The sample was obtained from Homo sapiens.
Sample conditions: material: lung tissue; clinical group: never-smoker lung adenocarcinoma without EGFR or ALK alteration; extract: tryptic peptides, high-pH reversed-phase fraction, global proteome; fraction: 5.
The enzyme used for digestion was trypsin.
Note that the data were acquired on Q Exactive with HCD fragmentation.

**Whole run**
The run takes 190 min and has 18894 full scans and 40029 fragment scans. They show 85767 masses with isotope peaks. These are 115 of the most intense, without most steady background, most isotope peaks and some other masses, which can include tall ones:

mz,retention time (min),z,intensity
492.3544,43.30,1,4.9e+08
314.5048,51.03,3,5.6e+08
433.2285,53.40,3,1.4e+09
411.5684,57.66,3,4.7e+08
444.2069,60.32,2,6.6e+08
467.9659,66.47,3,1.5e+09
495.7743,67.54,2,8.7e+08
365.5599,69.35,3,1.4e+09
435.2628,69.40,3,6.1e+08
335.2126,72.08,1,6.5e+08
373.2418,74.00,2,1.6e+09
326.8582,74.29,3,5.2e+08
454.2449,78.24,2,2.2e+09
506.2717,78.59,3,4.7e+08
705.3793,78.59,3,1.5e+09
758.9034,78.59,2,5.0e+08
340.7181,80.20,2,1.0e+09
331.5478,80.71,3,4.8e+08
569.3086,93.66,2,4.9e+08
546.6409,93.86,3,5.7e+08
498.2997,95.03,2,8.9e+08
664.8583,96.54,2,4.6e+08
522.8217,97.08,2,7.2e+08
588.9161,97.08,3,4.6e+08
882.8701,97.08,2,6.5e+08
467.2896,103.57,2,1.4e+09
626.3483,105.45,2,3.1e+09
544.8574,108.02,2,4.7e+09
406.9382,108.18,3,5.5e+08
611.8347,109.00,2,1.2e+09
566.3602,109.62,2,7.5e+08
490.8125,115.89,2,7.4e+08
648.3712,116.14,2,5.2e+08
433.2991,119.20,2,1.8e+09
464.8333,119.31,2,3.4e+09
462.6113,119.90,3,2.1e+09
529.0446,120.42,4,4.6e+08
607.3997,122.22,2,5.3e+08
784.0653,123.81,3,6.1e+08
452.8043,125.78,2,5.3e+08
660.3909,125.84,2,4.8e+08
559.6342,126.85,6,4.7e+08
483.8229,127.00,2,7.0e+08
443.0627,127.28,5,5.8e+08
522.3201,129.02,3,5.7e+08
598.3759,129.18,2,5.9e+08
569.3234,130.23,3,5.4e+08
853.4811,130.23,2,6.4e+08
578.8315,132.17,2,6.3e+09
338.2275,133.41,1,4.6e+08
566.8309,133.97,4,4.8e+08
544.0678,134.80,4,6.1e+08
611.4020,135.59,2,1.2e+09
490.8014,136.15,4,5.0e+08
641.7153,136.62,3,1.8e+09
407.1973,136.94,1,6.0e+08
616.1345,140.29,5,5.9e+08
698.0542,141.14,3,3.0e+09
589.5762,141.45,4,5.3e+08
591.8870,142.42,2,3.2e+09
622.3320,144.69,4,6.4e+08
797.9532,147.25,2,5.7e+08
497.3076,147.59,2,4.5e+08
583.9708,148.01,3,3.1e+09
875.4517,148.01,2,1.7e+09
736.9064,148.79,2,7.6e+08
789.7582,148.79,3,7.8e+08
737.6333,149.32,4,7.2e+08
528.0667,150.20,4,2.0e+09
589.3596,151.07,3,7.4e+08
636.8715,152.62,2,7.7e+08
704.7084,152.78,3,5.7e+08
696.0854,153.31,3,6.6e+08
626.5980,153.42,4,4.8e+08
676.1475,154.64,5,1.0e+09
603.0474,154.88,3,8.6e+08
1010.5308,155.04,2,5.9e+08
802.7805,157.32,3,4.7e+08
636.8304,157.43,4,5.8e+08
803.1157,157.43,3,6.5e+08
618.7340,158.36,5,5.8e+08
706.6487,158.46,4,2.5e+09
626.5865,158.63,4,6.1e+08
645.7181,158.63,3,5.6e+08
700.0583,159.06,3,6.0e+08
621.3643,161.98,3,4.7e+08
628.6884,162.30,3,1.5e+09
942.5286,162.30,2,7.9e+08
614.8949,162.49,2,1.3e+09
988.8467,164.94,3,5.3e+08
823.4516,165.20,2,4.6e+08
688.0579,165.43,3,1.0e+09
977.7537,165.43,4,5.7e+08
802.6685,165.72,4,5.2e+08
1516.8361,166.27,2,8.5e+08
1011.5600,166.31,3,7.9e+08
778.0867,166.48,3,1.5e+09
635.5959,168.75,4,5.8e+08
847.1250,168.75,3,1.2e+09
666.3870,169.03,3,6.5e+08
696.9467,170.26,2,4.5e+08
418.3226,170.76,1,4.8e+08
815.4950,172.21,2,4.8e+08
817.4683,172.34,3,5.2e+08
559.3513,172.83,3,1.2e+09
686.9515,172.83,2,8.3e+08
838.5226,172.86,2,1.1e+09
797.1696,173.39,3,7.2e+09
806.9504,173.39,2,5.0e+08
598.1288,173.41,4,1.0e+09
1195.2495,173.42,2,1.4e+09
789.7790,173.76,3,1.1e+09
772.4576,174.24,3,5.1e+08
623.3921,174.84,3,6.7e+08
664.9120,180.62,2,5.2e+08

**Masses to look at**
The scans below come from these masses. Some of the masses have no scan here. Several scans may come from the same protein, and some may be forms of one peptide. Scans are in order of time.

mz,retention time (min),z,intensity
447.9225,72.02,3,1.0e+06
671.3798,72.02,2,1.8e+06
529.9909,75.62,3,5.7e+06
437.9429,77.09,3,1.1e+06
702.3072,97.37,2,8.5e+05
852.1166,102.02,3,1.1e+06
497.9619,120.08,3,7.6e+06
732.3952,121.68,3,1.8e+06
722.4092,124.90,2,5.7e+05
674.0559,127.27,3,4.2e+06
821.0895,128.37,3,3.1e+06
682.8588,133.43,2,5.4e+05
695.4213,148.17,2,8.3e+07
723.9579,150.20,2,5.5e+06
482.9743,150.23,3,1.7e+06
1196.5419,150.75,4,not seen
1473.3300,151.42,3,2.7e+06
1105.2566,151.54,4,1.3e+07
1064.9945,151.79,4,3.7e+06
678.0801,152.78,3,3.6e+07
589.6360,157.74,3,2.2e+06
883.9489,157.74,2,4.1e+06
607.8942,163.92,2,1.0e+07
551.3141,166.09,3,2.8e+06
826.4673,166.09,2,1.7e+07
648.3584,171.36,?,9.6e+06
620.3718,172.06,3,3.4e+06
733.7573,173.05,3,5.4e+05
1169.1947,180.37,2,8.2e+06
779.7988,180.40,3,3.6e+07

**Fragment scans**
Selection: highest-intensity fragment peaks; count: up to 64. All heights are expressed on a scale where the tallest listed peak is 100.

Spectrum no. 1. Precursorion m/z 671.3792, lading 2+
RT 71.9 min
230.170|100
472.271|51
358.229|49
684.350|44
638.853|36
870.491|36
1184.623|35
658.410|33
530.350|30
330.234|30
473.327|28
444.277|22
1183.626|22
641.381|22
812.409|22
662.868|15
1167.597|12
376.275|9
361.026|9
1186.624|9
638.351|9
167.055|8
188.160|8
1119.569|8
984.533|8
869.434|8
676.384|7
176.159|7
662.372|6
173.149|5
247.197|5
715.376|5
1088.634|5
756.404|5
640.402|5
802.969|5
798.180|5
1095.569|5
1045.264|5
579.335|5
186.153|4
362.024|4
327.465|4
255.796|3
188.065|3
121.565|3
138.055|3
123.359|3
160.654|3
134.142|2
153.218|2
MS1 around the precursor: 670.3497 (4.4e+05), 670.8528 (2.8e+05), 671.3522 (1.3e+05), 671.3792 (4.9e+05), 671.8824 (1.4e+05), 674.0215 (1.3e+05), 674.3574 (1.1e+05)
What each peak is: 376.275 (y(1) +K(+229.16)), 473.327 (y(2) +P), 530.350 (y(3) +G), 658.410 (y(4) +Q), 870.491 (y(6) +PD), 984.533 (y(7) +N), 358.229 (b(1) +(+229.16)-Q), 472.271 (b(2) +N), 684.350 (b(4) +PD), 812.409 (b(5) +Q), 869.434 (b(6) +G), 640.402 (y(4)-H2O), 641.381 (y(4)-NH3), 756.404 (y(5)-NH3), 330.234 (a(1)), 444.277 (a(2)), 662.372 (precursor-H2O++), 662.868 (precursor-NH3++), 230.170 (tag ion)
Call: (+229.16)-QNPDQGPK(+229.16)
Confidence in the match: very high
Protein: Adaptin ear-binding coat-associated protein 2 (NECAP2, Q9NVZ3)

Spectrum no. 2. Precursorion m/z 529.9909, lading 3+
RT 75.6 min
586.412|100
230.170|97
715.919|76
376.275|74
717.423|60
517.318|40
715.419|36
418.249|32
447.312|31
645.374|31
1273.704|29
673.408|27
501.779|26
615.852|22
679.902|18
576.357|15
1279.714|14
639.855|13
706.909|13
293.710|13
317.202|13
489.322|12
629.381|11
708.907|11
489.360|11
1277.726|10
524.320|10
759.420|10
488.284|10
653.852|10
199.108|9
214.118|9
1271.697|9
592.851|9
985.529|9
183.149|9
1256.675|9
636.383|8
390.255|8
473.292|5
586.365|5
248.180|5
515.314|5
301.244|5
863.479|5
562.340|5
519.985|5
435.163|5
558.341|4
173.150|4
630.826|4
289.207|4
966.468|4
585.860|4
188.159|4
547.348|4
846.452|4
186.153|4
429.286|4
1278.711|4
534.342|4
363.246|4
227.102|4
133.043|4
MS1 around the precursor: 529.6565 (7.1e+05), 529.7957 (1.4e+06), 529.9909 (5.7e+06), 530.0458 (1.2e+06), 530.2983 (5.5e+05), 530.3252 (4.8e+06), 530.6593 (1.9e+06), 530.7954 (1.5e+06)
What each peak is: 376.275 (y(1) +K(+229.16)), 489.360 (y(2) +I), 586.412 (y(3) +P), 293.710 (y(3)++), 585.860 (y(8)++), 636.383 (y(9)++ +T), 317.202 (b(1) +(+229.16)-S), 418.249 (b(2) +T), 517.318 (b(3) +V), 645.374 (b(4) +Q), 759.420 (b(5) +N), 846.452 (b(6) +S), 501.779 (b(7)++ +R), 363.246 (y(4)-NH3++), 985.529 (b(7)-NH3), 289.207 (a(1)), 390.255 (a(2)), 489.322 (a(3)), 524.320 (precursor-NH3+++), 230.170 (tag ion), 586.365 (y(8)++ isotope)
Call: (+229.16)-STVQNSRPIK(+229.16)
Confidence in the match: very high
Protein: DnaJ homolog subfamily C member 1 (DNAJC1, Q96KC8)

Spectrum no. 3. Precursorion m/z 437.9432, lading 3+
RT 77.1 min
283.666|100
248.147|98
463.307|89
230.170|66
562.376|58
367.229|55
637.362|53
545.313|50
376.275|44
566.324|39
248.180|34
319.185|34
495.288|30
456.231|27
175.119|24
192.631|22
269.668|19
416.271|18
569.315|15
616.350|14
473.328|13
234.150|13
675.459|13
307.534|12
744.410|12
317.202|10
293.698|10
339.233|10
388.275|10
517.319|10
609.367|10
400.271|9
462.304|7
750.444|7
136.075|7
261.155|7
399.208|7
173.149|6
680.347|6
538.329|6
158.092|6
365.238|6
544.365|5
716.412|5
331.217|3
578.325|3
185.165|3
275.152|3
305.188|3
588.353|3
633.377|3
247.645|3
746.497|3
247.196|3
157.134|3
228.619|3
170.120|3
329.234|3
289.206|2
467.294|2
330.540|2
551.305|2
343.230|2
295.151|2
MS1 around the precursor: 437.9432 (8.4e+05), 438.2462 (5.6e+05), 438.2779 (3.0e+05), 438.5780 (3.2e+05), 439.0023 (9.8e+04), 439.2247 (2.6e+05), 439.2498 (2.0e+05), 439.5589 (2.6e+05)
What each peak is: 376.275 (y(1) +K(+229.16)), 463.307 (y(2) +S), 562.376 (y(3) +V), 675.459 (y(4) +I), 746.497 (y(5) +A), 367.229 (b(1) +(+229.16)-H), 495.288 (b(2) +Q), 248.147 (b(2)++), 566.324 (b(3) +A), 283.666 (b(3)++), 637.362 (b(4) +A), 319.185 (b(4)++), 750.444 (b(5) +I), 544.365 (y(3)-H2O), 365.238 (y(5)-NH3++), 275.152 (b(3)-NH3++), 339.233 (a(1)), 467.294 (a(2)), 538.329 (a(3)), 609.367 (a(4)), 230.170 (tag ion)
Call: (+229.16)-HQAAIVSK(+229.16)
Confidence in the match: very high
Protein: Caldesmon (CALD1, Q05682)

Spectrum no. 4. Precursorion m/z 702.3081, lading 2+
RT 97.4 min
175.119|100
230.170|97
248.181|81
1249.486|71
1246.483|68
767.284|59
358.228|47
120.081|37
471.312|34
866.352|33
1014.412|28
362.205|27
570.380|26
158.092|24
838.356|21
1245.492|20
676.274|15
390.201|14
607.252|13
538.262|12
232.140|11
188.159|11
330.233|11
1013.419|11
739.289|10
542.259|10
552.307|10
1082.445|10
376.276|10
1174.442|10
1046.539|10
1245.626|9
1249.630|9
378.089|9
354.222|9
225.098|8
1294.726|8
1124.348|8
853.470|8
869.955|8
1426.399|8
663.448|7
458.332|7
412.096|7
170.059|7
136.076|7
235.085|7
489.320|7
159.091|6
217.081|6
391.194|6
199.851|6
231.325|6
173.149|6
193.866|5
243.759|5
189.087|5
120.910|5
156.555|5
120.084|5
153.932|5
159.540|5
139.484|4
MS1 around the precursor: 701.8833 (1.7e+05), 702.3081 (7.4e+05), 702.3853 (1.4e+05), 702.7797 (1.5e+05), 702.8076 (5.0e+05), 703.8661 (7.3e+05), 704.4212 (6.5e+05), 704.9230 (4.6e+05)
What each peak is: 175.119 (y(1) +R), 391.194 (y(3) +SE), 538.262 (y(4) +F), 1014.412 (y(8)), 390.201 (b(1) +(+229.16)-C(+57.02)), 607.252 (b(3) +C(+57.02)G), 767.284 (b(4) +C(+57.02)), 866.352 (b(5) +V), 1013.419 (b(6) +F), 158.092 (y(1)-NH3), 1082.445 (b(7)-H2O), 362.205 (a(1)), 739.289 (a(4)), 838.356 (a(5)), 378.089 (int. C(+57.02)GC(+57.02)), 120.081 (imm F), 230.170 (tag ion)
Call: (+229.16)-C(+57.02)C(+57.02)GC(+57.02)VFSER
Confidence in the match: very high
Protein: Replication termination factor 2 (RTF2, Q9BY42)

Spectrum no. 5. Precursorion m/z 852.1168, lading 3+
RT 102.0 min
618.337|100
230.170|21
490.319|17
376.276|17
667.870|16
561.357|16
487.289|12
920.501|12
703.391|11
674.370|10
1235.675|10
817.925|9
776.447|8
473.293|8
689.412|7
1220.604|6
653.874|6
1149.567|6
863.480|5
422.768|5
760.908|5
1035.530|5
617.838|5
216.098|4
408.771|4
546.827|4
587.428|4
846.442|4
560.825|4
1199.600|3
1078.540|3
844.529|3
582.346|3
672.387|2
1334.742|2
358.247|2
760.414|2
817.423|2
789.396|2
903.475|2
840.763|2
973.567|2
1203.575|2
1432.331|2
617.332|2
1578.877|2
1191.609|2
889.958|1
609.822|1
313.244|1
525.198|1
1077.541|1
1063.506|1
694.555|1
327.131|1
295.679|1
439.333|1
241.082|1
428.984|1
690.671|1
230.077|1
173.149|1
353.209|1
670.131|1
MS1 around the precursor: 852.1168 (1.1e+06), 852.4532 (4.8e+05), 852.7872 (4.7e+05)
What each peak is: 376.276 (y(1) +K(+229.16)), 490.319 (y(2) +N), 561.357 (y(3) +A), 689.412 (y(4) +Q), 776.447 (y(5) +S), 863.480 (y(6) +S), 920.501 (y(7) +G), 1035.530 (y(8) +N(+0.98)), 1149.567 (y(9) +N), 1220.604 (y(10) +A), 587.428 (b(1) +(+229.16)-K(+229.16)), 358.247 (b(2)++ +Q), 844.529 (b(3) +E), 422.768 (b(3)++), 973.567 (b(4) +E), 487.289 (b(4)++), 560.825 (b(5)++ +F), 1235.675 (b(6) +D), 618.337 (b(6)++), 1334.742 (b(7) +V), 667.870 (b(7)++), 703.391 (b(8)++ +A), 760.414 (b(9)++ +N), 817.925 (b(10)++ +N(+0.98)), 846.442 (b(11)++ +G), 889.958 (b(12)++ +S), 473.293 (y(2)-NH3), 672.387 (y(4)-NH3), 903.475 (y(7)-NH3), 1203.575 (y(10)-NH3), 609.822 (b(6)-NH3++), 216.098 (int. SQ), 230.077 (int. NN(+0.98)), 230.170 (tag ion)
Call: (+229.16)-K(+229.16)QEEFDVANN(+0.98)GSSQANK(+229.16)
Confidence in the match: very high
Protein: Tripeptidyl-peptidase 2 (TPP2, P29144)

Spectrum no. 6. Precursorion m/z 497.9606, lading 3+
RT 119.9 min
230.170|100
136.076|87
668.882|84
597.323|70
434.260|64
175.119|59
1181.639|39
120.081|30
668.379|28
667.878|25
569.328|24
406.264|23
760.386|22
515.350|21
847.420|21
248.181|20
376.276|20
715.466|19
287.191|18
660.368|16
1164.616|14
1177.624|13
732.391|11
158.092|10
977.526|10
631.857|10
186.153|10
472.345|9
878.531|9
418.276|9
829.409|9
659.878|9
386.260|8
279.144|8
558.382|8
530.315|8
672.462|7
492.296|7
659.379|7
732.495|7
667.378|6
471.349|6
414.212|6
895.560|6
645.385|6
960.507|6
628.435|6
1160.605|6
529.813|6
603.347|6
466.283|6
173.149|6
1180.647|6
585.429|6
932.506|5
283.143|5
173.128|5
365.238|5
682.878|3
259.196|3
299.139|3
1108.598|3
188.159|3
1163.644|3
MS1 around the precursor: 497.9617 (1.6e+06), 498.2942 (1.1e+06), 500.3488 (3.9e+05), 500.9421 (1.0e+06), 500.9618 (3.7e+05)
What each peak is: 175.119 (y(1) +R), 732.495 (y(4) +SLK(+229.16)), 895.560 (y(5) +Y), 529.813 (y(6)++ +Y), 603.347 (y(7)++ +F), 287.191 (b(1) +(+229.16)-G), 434.260 (b(2) +F), 597.323 (b(3) +Y), 760.386 (b(4) +Y), 847.420 (b(5) +S), 960.507 (b(6) +L), 659.379 (b(7)++ +K(+229.16)), 158.092 (y(1)-NH3), 515.350 (y(2)-NH3), 628.435 (y(3)-NH3), 715.466 (y(4)-NH3), 878.531 (y(5)-NH3), 829.409 (b(5)-H2O), 259.196 (a(1)), 406.264 (a(2)), 569.328 (a(3)), 732.391 (a(4)), 932.506 (a(6)), 471.349 (int. LK(+229.16)), 558.382 (int. SLK(+229.16)), 120.081 (imm F), 136.076 (imm Y), 230.170 (tag ion), 530.315 (y(6)++ isotope), 659.878 (b(7)++ isotope)
Call: (+229.16)-GFYYSLK(+229.16)R
Confidence in the match: very high
Protein: Microfibril-associated glycoprotein 4 (MFAP4, P55083)

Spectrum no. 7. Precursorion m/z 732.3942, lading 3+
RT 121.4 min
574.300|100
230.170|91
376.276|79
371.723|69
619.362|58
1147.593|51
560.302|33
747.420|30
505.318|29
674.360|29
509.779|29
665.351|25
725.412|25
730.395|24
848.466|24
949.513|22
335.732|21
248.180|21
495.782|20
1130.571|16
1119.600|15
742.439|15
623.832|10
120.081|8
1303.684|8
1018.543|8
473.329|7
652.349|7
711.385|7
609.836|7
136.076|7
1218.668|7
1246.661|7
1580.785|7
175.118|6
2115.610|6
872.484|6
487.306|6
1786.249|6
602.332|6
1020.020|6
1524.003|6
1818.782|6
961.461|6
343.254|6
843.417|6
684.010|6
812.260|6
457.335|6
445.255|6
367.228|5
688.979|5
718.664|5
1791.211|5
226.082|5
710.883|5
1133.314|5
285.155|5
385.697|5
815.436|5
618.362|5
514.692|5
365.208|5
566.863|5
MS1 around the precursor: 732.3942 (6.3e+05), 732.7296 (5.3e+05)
What each peak is: 376.276 (y(1) +K(+229.16)), 505.318 (y(2) +E), 619.362 (y(3) +N), 747.420 (y(4) +Q), 848.466 (y(5) +T), 949.513 (y(6) +T), 343.254 (b(1) +(+229.16)-L), 742.439 (b(4) +RQD), 371.723 (b(4)++), 445.255 (b(5)++ +F), 1018.543 (b(6) +E), 509.779 (b(6)++), 1147.593 (b(7) +E), 574.300 (b(7)++), 1246.661 (b(8) +V), 623.832 (b(8)++), 674.360 (b(9)++ +T), 487.306 (y(2)-H2O), 602.332 (y(3)-NH3), 730.395 (y(4)-NH3), 365.208 (y(4)-H2O++), 725.412 (b(4)-NH3), 872.484 (b(5)-NH3), 1130.571 (b(7)-NH3), 665.351 (b(9)-H2O++), 1119.600 (a(7)), 1218.668 (a(8)), 120.081 (imm F), 230.170 (tag ion)
Call: (+229.16)-LRQDFEEVTTQNEK(+229.16)
Confidence in the match: very high
Protein: E3 ubiquitin-protein ligase BRE1A (RNF20, Q5VTR2)

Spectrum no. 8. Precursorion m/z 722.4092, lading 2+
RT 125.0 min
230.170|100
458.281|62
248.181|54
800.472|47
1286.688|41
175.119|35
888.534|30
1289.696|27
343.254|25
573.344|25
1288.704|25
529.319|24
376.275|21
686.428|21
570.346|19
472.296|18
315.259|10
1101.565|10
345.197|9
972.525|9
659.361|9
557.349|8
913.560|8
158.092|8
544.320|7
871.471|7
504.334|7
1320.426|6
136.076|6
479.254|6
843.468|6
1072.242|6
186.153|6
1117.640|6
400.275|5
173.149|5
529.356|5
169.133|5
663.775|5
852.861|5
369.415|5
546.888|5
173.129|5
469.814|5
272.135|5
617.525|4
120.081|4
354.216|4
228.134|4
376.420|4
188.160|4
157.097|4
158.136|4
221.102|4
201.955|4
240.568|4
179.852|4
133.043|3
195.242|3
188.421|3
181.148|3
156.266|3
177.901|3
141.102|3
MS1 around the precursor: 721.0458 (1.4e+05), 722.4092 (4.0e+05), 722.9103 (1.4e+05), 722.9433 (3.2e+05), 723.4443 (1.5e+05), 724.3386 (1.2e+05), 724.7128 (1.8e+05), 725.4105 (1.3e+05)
What each peak is: 175.119 (y(1) +R), 871.471 (y(7)), 972.525 (y(8) +T), 1101.565 (y(9) +E), 343.254 (b(1) +(+229.16)-L), 472.296 (b(2) +E), 573.344 (b(3) +T), 686.428 (b(4) +L), 800.472 (b(5) +N), 913.560 (b(6) +L), 158.092 (y(1)-NH3), 272.135 (y(2)-NH3), 315.259 (a(1)), 230.170 (tag ion)
Call: (+229.16)-LETLNLQNNR
Confidence in the match: very high
Protein: Podocan (PODN, Q7Z5L7)

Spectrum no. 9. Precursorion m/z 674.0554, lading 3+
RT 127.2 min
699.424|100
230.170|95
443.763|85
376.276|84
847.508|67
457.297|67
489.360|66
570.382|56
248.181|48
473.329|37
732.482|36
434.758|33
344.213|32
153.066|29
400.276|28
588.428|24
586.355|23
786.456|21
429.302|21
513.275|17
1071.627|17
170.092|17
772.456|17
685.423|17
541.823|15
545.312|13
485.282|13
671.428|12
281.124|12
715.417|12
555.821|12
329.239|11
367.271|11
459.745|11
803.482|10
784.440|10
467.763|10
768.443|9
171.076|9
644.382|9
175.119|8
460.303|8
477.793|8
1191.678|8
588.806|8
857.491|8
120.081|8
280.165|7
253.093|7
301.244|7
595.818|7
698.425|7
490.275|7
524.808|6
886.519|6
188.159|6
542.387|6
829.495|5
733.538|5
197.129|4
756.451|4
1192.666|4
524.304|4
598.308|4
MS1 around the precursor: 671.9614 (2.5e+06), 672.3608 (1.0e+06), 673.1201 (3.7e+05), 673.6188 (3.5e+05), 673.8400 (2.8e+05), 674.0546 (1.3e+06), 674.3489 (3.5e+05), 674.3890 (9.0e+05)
What each peak is: 376.276 (y(1) +K(+229.16)), 489.360 (y(2) +L), 588.428 (y(3) +V), 732.482 (y(5) +GS), 344.213 (b(1) +(+229.16)-N), 457.297 (b(2) +L), 570.382 (b(3) +I), 699.424 (b(4) +E), 786.456 (b(5) +S), 829.495 (y(6)-NH3), 768.443 (b(5)-H2O), 429.302 (a(2)), 542.387 (a(3)), 671.428 (a(4)), 230.170 (tag ion)
Call: (+229.16)-NLIESM(+15.99)QINGSVLK(+229.16)
Confidence in the match: very high
Protein: Trifunctional purine biosynthetic protein adenosine-3 (GART, P22102)

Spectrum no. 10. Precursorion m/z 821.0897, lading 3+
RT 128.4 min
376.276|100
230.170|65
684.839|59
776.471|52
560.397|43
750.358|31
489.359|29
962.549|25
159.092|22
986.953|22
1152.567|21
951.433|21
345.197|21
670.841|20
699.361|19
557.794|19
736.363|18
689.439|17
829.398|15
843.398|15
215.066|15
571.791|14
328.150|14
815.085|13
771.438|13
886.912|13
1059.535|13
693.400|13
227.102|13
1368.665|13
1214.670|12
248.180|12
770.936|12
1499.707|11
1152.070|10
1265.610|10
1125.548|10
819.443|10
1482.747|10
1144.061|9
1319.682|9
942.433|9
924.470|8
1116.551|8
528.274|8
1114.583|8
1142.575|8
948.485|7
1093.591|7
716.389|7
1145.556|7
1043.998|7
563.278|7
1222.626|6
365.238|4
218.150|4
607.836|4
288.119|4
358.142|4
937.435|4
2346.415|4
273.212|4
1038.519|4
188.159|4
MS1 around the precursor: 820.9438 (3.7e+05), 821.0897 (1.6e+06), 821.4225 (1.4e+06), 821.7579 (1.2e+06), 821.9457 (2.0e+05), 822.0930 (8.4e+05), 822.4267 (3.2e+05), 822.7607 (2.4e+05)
What each peak is: 376.276 (y(1) +K(+229.16)), 489.359 (y(2) +I), 560.397 (y(3) +A), 689.439 (y(4) +E), 776.471 (y(5) +S), 962.549 (y(6) +W), 1093.591 (y(7) +M), 1222.626 (y(8) +E), 1319.682 (y(9) +P), 345.197 (b(1) +(+229.16)-D), 716.389 (b(4) +NTR), 528.274 (b(8)++), 1142.575 (b(9) +S), 571.791 (b(9)++), 1368.665 (b(11) +PE), 684.839 (b(11)++), 1499.707 (b(12) +M), 750.358 (b(12)++), 843.398 (b(13)++ +W), 886.912 (b(14)++ +S), 951.433 (b(15)++ +E), 986.953 (b(16)++ +A), 699.361 (b(4)-NH3), 924.470 (b(7)-NH3), 1038.519 (b(8)-NH3), 1125.548 (b(9)-NH3), 563.278 (b(9)-NH3++), 942.433 (b(15)-H2O++), 1114.583 (a(9)), 815.085 (precursor-H2O+++), 227.102 (int. PE), 288.119 (int. SEA), 358.142 (int. PEM), 159.092 (imm W), 230.170 (tag ion)
Call: (+229.16)-DNTRPGANSPEMWSEAIK(+229.16)
Confidence in the match: very high
Protein: ATP-dependent RNA helicase DDX1 (DDX1, Q92499)

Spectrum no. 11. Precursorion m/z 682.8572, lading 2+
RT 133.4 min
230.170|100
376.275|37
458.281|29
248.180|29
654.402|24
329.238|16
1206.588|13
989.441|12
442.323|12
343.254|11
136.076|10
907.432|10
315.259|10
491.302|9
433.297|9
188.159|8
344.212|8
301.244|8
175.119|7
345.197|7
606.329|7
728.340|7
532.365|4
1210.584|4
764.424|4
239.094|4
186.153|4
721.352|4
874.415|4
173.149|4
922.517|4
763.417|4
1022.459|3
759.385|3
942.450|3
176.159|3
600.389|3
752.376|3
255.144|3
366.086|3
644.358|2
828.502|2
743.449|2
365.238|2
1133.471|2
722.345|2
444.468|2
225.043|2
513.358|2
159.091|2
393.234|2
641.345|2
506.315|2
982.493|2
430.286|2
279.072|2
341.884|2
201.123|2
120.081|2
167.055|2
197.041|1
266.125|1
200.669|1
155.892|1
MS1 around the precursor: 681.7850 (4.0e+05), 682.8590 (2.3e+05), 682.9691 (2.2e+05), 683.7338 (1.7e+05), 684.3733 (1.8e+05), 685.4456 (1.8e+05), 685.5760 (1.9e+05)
What each peak is: 376.275 (y(1) +K(+229.16)), 491.302 (y(2) +D), 606.329 (y(3) +D), 721.352 (y(4) +D), 907.432 (y(5) +W), 1022.459 (y(6) +D), 343.254 (b(1) +(+229.16)-I), 458.281 (b(2) +D), 644.358 (b(3) +W), 759.385 (b(4) +D), 874.415 (b(5) +D), 989.441 (b(6) +D), 315.259 (a(1)), 430.286 (a(2)), 159.091 (imm W), 230.170 (tag ion)
Call: (+229.16)-IDWDDDK(+229.16)
Confidence in the match: very high
Protein: Immunoglobulin heavy variable 2-70D (IGHV2-70D, A0A0C4DH43) (or a close relative)

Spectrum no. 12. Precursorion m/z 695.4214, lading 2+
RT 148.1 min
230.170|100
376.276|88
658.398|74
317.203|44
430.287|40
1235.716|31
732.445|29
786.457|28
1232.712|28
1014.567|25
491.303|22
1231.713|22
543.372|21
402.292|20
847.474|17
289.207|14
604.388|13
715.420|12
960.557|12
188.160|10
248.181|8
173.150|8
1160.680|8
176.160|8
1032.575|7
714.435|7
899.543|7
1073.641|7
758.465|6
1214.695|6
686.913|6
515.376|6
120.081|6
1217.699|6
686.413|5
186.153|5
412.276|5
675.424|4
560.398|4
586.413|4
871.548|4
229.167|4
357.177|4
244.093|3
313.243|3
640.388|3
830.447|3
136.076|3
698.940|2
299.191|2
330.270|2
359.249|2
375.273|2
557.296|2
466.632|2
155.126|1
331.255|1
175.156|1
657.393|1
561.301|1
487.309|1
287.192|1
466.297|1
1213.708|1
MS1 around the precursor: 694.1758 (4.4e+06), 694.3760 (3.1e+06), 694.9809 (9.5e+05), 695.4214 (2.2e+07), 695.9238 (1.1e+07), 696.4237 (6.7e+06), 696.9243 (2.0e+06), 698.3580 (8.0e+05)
What each peak is: 376.276 (y(1) +K(+229.16)), 491.303 (y(2) +D), 604.388 (y(3) +L), 732.445 (y(4) +Q), 847.474 (y(5) +D), 960.557 (y(6) +L), 1073.641 (y(7) +L), 317.203 (b(1) +(+229.16)-S), 430.287 (b(2) +L), 543.372 (b(3) +L), 658.398 (b(4) +D), 786.457 (b(5) +Q), 899.543 (b(6) +L), 1014.567 (b(7) +D), 359.249 (y(1)-NH3), 714.435 (y(4)-H2O), 715.420 (y(4)-NH3), 830.447 (y(5)-NH3), 412.276 (b(2)-H2O), 640.388 (b(4)-H2O), 289.207 (a(1)), 402.292 (a(2)), 515.376 (a(3)), 758.465 (a(5)), 871.548 (a(6)), 686.413 (precursor-H2O++), 686.913 (precursor-NH3++), 244.093 (int. DQ), 357.177 (int. LDQ), 230.170 (tag ion)
Call: (+229.16)-SLLDQLDK(+229.16)
Confidence in the match: very high
Protein: Nucleolar protein 56 (NOP56, O00567)

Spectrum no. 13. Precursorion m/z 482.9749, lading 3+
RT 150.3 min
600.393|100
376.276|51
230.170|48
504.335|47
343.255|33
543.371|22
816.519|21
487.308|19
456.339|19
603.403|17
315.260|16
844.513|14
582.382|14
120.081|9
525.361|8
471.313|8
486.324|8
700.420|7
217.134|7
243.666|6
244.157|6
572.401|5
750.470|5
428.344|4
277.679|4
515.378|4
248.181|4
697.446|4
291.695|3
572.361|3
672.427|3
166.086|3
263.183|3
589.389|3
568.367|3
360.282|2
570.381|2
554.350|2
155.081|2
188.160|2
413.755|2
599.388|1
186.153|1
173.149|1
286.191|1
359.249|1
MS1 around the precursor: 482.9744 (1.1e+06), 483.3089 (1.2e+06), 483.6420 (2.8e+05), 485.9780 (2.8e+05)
What each peak is: 376.276 (y(1) +K(+229.16)), 504.335 (y(2) +Q), 603.403 (y(3) +V), 750.470 (y(4) +F), 343.255 (b(1) +(+229.16)-I), 456.339 (b(2) +L), 543.371 (b(3) +S), 600.393 (b(4) +G), 697.446 (b(5) +P), 844.513 (b(6) +F), 359.249 (y(1)-NH3), 486.324 (y(2)-H2O), 487.308 (y(2)-NH3), 244.157 (y(2)-NH3++), 525.361 (b(3)-H2O), 582.382 (b(4)-H2O), 315.260 (a(1)), 428.344 (a(2)), 515.378 (a(3)), 572.401 (a(4)), 816.519 (a(6)), 155.081 (int. GP), 120.081 (imm F), 230.170 (tag ion)
Call: (+229.16)-ILSGPFVQK(+229.16)
Confidence in the match: very high
Protein: Trifunctional purine biosynthetic protein adenosine-3 (GART, P22102)

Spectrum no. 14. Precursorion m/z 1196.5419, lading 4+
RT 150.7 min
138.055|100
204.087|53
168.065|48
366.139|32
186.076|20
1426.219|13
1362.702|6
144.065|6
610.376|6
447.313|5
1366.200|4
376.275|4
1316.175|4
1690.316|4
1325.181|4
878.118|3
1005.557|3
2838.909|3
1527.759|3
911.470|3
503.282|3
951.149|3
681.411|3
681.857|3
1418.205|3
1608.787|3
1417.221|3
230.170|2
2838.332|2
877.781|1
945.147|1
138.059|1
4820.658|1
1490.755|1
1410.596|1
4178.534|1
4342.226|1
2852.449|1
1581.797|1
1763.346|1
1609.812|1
What each peak is: 376.275 (y(1) +K(+229.16)), 447.313 (y(2) +A), 610.376 (y(3) +Y), 681.411 (y(4) +A), 1005.557 (b(6)), 503.282 (b(6)++), 1362.702 (b(9) +LED), 681.857 (b(9)++), 138.055 (HexNAc fragment), 144.065 (HexNAc fragment), 168.065 (HexNAc-2H2O), 186.076 (HexNAc-H2O), 204.087 (HexNAc), 366.139 (HexHexNAc), 951.149 (Y1+++), 1426.219 (Y1++), 1527.759 (Y2++), 1608.787 (Y3++), 230.170 (tag ion)
Call: (+229.16)-YELRVDLEDFENNTAYAK(+229.16) with an N-glycan of about 2134 Da, composition not settled, taking the precursor as the M+1 isotope peak
Confidence in the match: high
Protein: Microfibril-associated glycoprotein 4 (MFAP4, P55083)

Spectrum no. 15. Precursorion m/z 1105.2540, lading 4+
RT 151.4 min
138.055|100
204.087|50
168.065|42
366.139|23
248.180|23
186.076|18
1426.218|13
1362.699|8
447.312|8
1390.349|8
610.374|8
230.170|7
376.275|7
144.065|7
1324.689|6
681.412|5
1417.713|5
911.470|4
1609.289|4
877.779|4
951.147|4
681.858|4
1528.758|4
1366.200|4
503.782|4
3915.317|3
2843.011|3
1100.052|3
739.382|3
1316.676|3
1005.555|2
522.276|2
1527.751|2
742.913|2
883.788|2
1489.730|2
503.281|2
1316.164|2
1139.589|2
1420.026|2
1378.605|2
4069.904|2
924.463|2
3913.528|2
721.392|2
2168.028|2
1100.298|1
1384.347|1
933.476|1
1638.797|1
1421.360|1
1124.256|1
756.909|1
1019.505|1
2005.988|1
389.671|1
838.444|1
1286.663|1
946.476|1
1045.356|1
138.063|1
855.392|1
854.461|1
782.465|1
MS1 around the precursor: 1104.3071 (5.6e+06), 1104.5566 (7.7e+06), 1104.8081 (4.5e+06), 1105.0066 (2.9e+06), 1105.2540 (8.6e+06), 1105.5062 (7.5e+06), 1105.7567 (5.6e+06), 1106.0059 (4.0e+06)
What each peak is: 376.275 (y(1) +K(+229.16)), 447.312 (y(2) +A), 610.374 (y(3) +Y), 681.412 (y(4) +A), 782.465 (y(5) +T), 1139.589 (y(8) +ENN), 1286.663 (y(9) +F), 522.276 (b(2) +(+229.16)-YE), 1005.555 (b(6)), 503.281 (b(6)++), 1362.699 (b(9) +LED), 681.858 (b(9)++), 138.055 (HexNAc fragment), 144.065 (HexNAc fragment), 168.065 (HexNAc-2H2O), 186.076 (HexNAc-H2O), 204.087 (HexNAc), 366.139 (HexHexNAc), 951.147 (Y1+++), 1324.689 (Y0++), 1426.218 (Y1++), 1527.751 (Y2++), 230.170 (tag ion)
Call: (+229.16)-YELRVDLEDFENNTAYAK(+229.16) carrying about 1769 Da of N-glycan of unsettled composition, taking the precursor as the M+1 isotope peak
Confidence in the match: high
Protein: Microfibril-associated glycoprotein 4 (MFAP4, P55083)

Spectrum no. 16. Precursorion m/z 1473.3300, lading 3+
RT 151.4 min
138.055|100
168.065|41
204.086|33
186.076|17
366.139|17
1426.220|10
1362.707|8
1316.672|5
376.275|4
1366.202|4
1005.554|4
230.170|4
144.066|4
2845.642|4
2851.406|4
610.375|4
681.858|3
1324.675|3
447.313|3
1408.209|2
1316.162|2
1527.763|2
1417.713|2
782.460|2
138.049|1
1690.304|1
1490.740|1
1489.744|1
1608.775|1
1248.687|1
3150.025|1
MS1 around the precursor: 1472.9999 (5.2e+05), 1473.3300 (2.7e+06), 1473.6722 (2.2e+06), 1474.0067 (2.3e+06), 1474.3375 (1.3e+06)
What each peak is: 376.275 (y(1) +K(+229.16)), 447.313 (y(2) +A), 610.375 (y(3) +Y), 782.460 (y(5) +TA), 1005.554 (b(6)), 1362.707 (b(9) +LED), 681.858 (b(9)++), 138.055 (HexNAc fragment), 144.066 (HexNAc fragment), 168.065 (HexNAc-2H2O), 186.076 (HexNAc-H2O), 204.086 (HexNAc), 366.139 (HexHexNAc), 1324.675 (Y0++), 1426.220 (Y1++), 1527.763 (Y2++), 1608.775 (Y3++), 230.170 (tag ion)
Call: (+229.16)-YELRVDLEDFENNTAYAK(+229.16) with an N-glycan of about 1769 Da, composition not settled, taking the precursor as the M+1 isotope peak
Confidence in the match: high
Protein: Microfibril-associated glycoprotein 4 (MFAP4, P55083)

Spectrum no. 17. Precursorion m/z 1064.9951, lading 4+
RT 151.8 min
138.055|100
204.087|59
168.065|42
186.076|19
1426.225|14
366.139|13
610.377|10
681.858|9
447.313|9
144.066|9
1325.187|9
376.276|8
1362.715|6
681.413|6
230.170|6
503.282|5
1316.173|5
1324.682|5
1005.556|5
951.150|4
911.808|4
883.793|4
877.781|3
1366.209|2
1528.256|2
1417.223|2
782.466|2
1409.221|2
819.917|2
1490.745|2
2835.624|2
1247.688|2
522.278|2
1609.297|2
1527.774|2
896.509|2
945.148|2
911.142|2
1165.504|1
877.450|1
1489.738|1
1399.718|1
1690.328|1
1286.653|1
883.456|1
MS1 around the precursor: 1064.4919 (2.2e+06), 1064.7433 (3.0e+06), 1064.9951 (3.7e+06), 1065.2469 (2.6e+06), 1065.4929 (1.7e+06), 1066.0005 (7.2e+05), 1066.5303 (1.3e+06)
What each peak is: 376.276 (y(1) +K(+229.16)), 447.313 (y(2) +A), 610.377 (y(3) +Y), 681.413 (y(4) +A), 782.466 (y(5) +T), 896.509 (y(6) +N), 1286.653 (y(9) +FEN), 522.278 (b(2) +(+229.16)-YE), 1005.556 (b(6)), 503.282 (b(6)++), 1247.688 (b(8) +LE), 1362.715 (b(9) +D), 681.858 (b(9)++), 819.917 (b(11)++ +FE), 138.055 (HexNAc fragment), 144.066 (HexNAc fragment), 168.065 (HexNAc-2H2O), 186.076 (HexNAc-H2O), 204.087 (HexNAc), 366.139 (HexHexNAc), 883.456 (Y0+++), 951.150 (Y1+++), 1324.682 (Y0++), 1426.225 (Y1++), 1527.774 (Y2++), 230.170 (tag ion), 883.793 (Y0+++ isotope), 1325.187 (Y0++ isotope)
Call: (+229.16)-YELRVDLEDFENNTAYAK(+229.16) carrying about 1607 Da of N-glycan of unsettled composition, taking the precursor as the M+2 isotope peak
Confidence in the match: high
Protein: Microfibril-associated glycoprotein 4 (MFAP4, P55083)

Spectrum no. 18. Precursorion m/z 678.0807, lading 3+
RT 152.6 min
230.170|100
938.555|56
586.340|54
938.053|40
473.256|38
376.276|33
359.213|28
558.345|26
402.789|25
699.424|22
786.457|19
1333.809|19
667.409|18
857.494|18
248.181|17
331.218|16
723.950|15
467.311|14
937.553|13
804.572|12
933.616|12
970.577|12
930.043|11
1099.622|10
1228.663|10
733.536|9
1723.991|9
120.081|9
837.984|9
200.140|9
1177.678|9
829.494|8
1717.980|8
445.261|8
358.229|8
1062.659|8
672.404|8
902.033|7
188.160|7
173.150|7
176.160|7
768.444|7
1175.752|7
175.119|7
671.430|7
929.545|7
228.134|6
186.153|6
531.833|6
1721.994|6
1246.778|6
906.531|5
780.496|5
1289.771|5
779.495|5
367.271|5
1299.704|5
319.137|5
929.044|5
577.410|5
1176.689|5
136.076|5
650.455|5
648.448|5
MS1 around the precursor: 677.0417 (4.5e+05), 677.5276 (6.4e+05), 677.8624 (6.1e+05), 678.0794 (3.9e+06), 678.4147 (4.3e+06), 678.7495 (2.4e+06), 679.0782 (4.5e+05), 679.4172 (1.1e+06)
What each peak is: 376.276 (y(1) +K(+229.16)), 733.536 (y(2) +K(+229.16)), 367.271 (y(2)++), 804.572 (y(3) +A), 402.789 (y(3)++), 933.616 (y(4) +E), 467.311 (y(4)++), 1062.659 (y(5) +E), 531.833 (y(5)++), 1175.752 (y(6) +L), 1246.778 (y(7) +A), 1333.809 (y(8) +S), 667.409 (y(8)++), 723.950 (y(9)++ +I), 780.496 (y(10)++ +L), 359.213 (b(1) +(+229.16)-E), 473.256 (b(2) +N), 586.340 (b(3) +L), 699.424 (b(4) +I), 786.457 (b(5) +S), 857.494 (b(6) +A), 970.577 (b(7) +L), 1099.622 (b(8) +E), 1228.663 (b(9) +E), 1299.704 (b(10) +A), 768.444 (b(5)-H2O), 331.218 (a(1)), 445.261 (a(2)), 558.345 (a(3)), 671.430 (a(4)), 829.494 (a(6)), 672.404 (precursor-NH3+++), 200.140 (int. NL-CO), 228.134 (int. NL), 230.170 (tag ion)
Call: (+229.16)-ENLISALEEAK(+229.16)K(+229.16)
Confidence in the match: very high
Protein: Trifunctional purine biosynthetic protein adenosine-3 (GART, P22102)

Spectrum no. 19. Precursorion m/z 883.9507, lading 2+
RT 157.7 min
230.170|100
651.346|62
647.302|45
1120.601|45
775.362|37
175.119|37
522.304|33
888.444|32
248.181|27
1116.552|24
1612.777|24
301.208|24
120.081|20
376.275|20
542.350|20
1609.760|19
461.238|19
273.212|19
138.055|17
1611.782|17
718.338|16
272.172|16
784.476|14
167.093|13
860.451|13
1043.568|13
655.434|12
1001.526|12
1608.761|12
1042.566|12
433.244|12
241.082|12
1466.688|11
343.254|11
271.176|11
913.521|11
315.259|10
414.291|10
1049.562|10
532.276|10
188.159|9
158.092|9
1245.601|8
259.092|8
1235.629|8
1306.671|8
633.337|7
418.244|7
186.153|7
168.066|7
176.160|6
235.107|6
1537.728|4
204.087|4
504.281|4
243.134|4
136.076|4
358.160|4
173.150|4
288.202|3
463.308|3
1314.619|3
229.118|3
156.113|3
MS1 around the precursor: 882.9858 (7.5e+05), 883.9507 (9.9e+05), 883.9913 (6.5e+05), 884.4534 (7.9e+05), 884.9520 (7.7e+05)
What each peak is: 175.119 (y(1) +R), 288.202 (y(2) +L), 522.304 (y(4) +SF), 651.346 (y(5) +E), 1049.562 (y(9)), 1120.601 (y(10) +A), 1235.629 (y(11) +D), 1306.671 (y(12) +A), 1466.688 (y(13) +C(+57.02)), 301.208 (b(1) +(+229.16)-A), 461.238 (b(2) +C(+57.02)), 532.276 (b(3) +A), 647.302 (b(4) +D), 718.338 (b(5) +A), 775.362 (b(6) +G), 888.444 (b(7) +L), 1001.526 (b(8) +L), 1116.552 (b(9) +D), 1245.601 (b(10) +E), 158.092 (y(1)-NH3), 271.176 (y(2)-NH3), 418.244 (y(3)-NH3), 633.337 (y(5)-H2O), 1314.619 (b(11)-H2O), 273.212 (a(1)), 433.244 (a(2)), 504.281 (a(3)), 860.451 (a(7)), 229.118 (int. LD), 235.107 (int. SF), 358.160 (int. LDE), 120.081 (imm F), 230.170 (tag ion)
Call: (+229.16)-AC(+57.02)ADAGLLDESFLR
Confidence in the match: very high
Protein: Ubiquitin conjugation factor E4 B (UBE4B, O95155)

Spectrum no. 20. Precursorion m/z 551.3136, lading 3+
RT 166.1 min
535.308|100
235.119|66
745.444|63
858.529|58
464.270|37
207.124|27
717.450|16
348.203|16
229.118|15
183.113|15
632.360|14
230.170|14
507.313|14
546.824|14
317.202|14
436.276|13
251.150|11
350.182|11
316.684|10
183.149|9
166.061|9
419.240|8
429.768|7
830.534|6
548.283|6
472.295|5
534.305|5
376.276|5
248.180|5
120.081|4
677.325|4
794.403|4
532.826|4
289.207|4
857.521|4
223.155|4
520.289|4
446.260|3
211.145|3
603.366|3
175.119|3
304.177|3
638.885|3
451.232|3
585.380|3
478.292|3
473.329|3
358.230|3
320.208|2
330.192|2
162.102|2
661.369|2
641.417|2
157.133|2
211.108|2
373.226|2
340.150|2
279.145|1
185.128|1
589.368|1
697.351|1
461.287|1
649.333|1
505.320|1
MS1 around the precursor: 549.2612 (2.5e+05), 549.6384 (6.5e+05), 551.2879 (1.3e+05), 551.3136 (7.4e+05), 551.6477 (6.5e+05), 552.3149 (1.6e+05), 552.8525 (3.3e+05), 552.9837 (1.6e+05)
What each peak is: 697.351 (y(6)), 794.403 (y(7) +P), 317.202 (b(1) +(+229.16)-S), 464.270 (b(2) +F), 535.308 (b(3) +A), 632.360 (b(4) +P), 745.444 (b(5) +I), 858.529 (b(6) +L), 546.824 (b(8)++ +PH), 603.366 (b(9)++ +L), 638.885 (b(10)++ +A), 229.118 (y(2)-H2O), 446.260 (b(2)-H2O), 289.207 (a(1)), 436.276 (a(2)), 507.313 (a(3)), 717.450 (a(5)), 830.534 (a(6)), 157.133 (int. LA-CO), 183.149 (int. PI-CO), 185.128 (int. LA), 207.124 (int. PH-CO), 211.145 (int. PI), 223.155 (int. HL-CO), 235.119 (int. PH), 251.150 (int. HL), 348.203 (int. LPH), 419.240 (int. PHLA), 451.232 (int. HLAE), 461.287 (int. ILPH), 548.283 (int. PHLAE), 677.325 (int. PHLAEE), 120.081 (imm F), 230.170 (tag ion)
Call: (+229.16)-SFAPILPHLAEEV
Confidence in the match: very high
Protein: Isoleucine--tRNA ligase, mitochondrial (IARS2, Q9NSE4)

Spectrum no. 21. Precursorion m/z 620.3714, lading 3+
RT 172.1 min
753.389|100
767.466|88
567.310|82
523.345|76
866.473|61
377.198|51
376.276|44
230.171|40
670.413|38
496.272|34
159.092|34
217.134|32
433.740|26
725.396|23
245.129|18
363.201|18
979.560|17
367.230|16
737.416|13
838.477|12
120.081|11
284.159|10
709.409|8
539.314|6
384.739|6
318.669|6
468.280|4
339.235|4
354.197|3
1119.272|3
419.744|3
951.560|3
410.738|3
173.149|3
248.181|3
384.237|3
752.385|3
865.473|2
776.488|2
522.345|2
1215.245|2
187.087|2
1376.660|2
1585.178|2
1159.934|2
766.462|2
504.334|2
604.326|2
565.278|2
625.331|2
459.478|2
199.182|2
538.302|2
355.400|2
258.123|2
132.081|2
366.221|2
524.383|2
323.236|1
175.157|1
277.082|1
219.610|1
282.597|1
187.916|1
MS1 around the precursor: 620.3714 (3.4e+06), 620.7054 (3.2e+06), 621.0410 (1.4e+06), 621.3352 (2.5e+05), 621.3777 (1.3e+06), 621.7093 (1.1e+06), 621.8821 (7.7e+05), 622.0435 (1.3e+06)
What each peak is: 376.276 (y(1) +K(+229.16)), 523.345 (y(2) +F), 670.413 (y(3) +F), 767.466 (y(4) +P), 384.237 (y(4)++), 367.230 (b(1) +(+229.16)-H), 496.272 (b(2) +E), 567.310 (b(3) +A), 284.159 (b(3)++), 753.389 (b(4) +W), 377.198 (b(4)++), 866.473 (b(5) +L), 433.740 (b(5)++), 979.560 (b(6) +L), 339.235 (a(1)), 468.280 (a(2)), 539.314 (a(3)), 725.396 (a(4)), 838.477 (a(5)), 951.560 (a(6)), 217.134 (int. PF-CO), 245.129 (int. PF), 258.123 (int. AW), 120.081 (imm F), 159.092 (imm W), 230.171 (tag ion)
Call: (+229.16)-HEAWLLLPFFK(+229.16)
Confidence in the match: very high
Protein: Serine/threonine-protein kinase 16 (STK16, O75716)

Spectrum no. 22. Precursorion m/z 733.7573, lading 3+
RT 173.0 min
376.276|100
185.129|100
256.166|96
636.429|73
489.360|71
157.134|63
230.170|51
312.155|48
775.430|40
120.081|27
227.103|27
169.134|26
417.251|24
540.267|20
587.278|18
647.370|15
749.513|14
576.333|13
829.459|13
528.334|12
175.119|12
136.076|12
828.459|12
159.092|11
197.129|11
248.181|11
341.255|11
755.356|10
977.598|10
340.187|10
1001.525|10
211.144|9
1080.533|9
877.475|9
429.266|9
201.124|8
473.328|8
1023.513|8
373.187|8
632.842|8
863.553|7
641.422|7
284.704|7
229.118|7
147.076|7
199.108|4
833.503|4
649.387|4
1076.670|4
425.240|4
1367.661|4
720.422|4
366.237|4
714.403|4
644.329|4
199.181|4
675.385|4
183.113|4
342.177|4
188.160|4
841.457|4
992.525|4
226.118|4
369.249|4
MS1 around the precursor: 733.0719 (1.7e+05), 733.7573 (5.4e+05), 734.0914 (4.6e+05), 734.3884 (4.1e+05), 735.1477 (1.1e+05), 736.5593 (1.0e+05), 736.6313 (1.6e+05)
What each peak is: 376.276 (y(1) +K(+229.16)), 489.360 (y(2) +L), 636.429 (y(3) +F), 749.513 (y(4) +L), 863.553 (y(5) +N), 977.598 (y(6) +N), 1076.670 (y(7) +V), 185.129 (b(2) +AI), 256.166 (b(3) +A), 369.249 (b(4) +I), 157.134 (a(2)), 341.255 (a(4)), 169.134 (int. PV-CO), 197.129 (int. PV), 201.124 (int. DL-CO), 211.144 (int. IP), 229.118 (int. DL), 312.155 (int. PVD), 342.177 (int. QVN), 425.240 (int. IPVD), 540.267 (int. PVDLD), 120.081 (imm F), 230.170 (tag ion)
Call: AIAIPVDLDSQVNNLFLK(+229.16)
Confidence in the match: very high
Protein: Inositol 1,4,5-trisphosphate-gated calcium channel ITPR1 (ITPR1, Q14643)

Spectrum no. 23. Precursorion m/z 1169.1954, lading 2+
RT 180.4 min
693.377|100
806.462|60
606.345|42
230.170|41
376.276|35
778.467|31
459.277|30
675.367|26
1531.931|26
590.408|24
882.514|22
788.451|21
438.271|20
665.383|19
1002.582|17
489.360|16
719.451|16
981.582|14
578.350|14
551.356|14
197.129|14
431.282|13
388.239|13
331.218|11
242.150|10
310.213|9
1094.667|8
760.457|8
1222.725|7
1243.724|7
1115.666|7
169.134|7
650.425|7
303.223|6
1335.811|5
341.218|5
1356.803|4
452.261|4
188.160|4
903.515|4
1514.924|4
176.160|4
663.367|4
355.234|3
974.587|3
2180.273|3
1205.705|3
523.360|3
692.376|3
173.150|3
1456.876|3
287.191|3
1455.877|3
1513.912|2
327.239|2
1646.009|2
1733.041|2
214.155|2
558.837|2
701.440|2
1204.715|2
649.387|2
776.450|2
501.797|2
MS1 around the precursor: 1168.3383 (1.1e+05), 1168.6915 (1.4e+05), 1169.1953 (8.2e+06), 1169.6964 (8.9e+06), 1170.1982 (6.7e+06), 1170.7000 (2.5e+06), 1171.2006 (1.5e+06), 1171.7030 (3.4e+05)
What each peak is: 376.276 (y(1) +K(+229.16)), 489.360 (y(2) +L), 590.408 (y(3) +T), 719.451 (y(4) +E), 882.514 (y(5) +Y), 981.582 (y(6) +V), 1094.667 (y(7) +I), 1222.725 (y(8) +Q), 1335.811 (y(9) +I), 1531.931 (y(11) +PV), 331.218 (b(1) +(+229.16)-T), 388.239 (b(2) +G), 459.277 (b(3) +A), 606.345 (b(4) +F), 693.377 (b(5) +S), 806.462 (b(6) +I), 903.515 (b(7) +P), 1002.582 (b(8) +V), 1115.666 (b(9) +I), 1243.724 (b(10) +Q), 1356.803 (b(11) +I), 1455.877 (b(12) +V), 701.440 (y(4)-H2O), 1204.715 (y(8)-H2O), 1205.705 (y(8)-NH3), 1513.912 (y(11)-H2O), 675.367 (b(5)-H2O), 788.451 (b(6)-H2O), 303.223 (a(1)), 431.282 (a(3)), 578.350 (a(4)), 665.383 (a(5)), 778.467 (a(6)), 974.587 (a(8)), 169.134 (int. PV-CO), 197.129 (int. PV), 214.155 (int. IQ-CO), 242.150 (int. IQ), 310.213 (int. IPV), 341.218 (int. VIQ), 355.234 (int. IQI), 438.271 (int. PVIQ), 551.356 (int. PVIQI), 650.425 (int. PVIQIV), 230.170 (tag ion), 1456.876 (b(12) isotope), 1514.924 (y(11)-H2O isotope)
Call: (+229.16)-TGAFSIPVIQIVYETLK(+229.16)
Confidence in the match: very high
Protein: ATP-dependent RNA helicase DDX1 (DDX1, Q92499)

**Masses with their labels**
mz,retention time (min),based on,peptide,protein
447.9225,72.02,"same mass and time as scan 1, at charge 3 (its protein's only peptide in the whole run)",(+229.16)-QNPDQGPK(+229.16),NECAP2 (rests on one peptide)
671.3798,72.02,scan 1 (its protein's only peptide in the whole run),(+229.16)-QNPDQGPK(+229.16),NECAP2 (rests on one peptide)
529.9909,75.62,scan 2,(+229.16)-STVQNSRPIK(+229.16),DNAJC1
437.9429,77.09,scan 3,(+229.16)-HQAAIVSK(+229.16),CALD1
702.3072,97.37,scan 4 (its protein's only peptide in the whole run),(+229.16)-C(+57.02)C(+57.02)GC(+57.02)VFSER,RTF2 (rests on one peptide)
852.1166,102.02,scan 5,(+229.16)-K(+229.16)QEEFDVANN(+0.98)GSSQANK(+229.16),TPP2
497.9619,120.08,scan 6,(+229.16)-GFYYSLK(+229.16)R,MFAP4
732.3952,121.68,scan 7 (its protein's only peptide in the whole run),(+229.16)-LRQDFEEVTTQNEK(+229.16),RNF20 (rests on one peptide)
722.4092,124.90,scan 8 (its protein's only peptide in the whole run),(+229.16)-LETLNLQNNR,PODN (rests on one peptide)
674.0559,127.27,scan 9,(+229.16)-NLIESM(+15.99)QINGSVLK(+229.16),GART
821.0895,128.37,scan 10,(+229.16)-DNTRPGANSPEMWSEAIK(+229.16),DDX1
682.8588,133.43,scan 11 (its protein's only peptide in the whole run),(+229.16)-IDWDDDK(+229.16),IGHV2-70D (or a close relative) (rests on one peptide)
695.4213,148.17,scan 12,(+229.16)-SLLDQLDK(+229.16),NOP56
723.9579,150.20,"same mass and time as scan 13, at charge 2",(+229.16)-ILSGPFVQK(+229.16),GART
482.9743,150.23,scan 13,(+229.16)-ILSGPFVQK(+229.16),GART
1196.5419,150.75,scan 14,"(+229.16)-YELRVDLEDFENNTAYAK(+229.16) plus an N-glycan near 2134 Da; its composition is open, taking the precursor as the M+1 isotope peak",MFAP4
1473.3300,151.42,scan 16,"(+229.16)-YELRVDLEDFENNTAYAK(+229.16) with an N-glycan of about 1769 Da, composition not settled, taking the precursor as the M+1 isotope peak",MFAP4
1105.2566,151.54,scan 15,"(+229.16)-YELRVDLEDFENNTAYAK(+229.16) carrying about 1769 Da of N-glycan of unsettled composition, taking the precursor as the M+1 isotope peak",MFAP4
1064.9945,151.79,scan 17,"(+229.16)-YELRVDLEDFENNTAYAK(+229.16) carrying about 1607 Da of N-glycan of unsettled composition, taking the precursor as the M+2 isotope peak",MFAP4
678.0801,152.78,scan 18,(+229.16)-ENLISALEEAK(+229.16)K(+229.16),GART
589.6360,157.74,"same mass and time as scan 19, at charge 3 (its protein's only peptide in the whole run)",(+229.16)-AC(+57.02)ADAGLLDESFLR,UBE4B (rests on one peptide)
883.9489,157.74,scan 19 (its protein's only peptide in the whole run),(+229.16)-AC(+57.02)ADAGLLDESFLR,UBE4B (rests on one peptide)
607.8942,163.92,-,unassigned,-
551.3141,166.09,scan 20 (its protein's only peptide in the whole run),(+229.16)-SFAPILPHLAEEV,IARS2 (rests on one peptide)
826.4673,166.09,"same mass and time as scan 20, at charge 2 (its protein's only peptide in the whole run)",(+229.16)-SFAPILPHLAEEV,IARS2 (rests on one peptide)
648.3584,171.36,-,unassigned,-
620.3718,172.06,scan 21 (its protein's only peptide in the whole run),(+229.16)-HEAWLLLPFFK(+229.16),STK16 (rests on one peptide)
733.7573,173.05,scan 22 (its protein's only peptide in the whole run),AIAIPVDLDSQVNNLFLK(+229.16),ITPR1 (rests on one peptide)
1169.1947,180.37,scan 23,(+229.16)-TGAFSIPVIQIVYETLK(+229.16),DDX1
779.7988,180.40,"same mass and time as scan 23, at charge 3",(+229.16)-TGAFSIPVIQIVYETLK(+229.16),DDX1

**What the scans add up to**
- Scans 6, 14, 15, 16 and 17: 2 peptides of Microfibril-associated glycoprotein 4 (MFAP4, P55083). These scans cover residues 126-143 and 240-247 of its 255 residues.
- Scans 9, 13 and 18: 3 peptides of Trifunctional purine biosynthetic protein adenosine-3 (GART, P22102). These scans cover residues 394-405, 780-793 and 898-906 of its 1010 residues.
- Scans 10 and 23: 2 peptides of ATP-dependent RNA helicase DDX1 (DDX1, Q92499). These scans cover residues 53-69 and 473-490 of its 740 residues.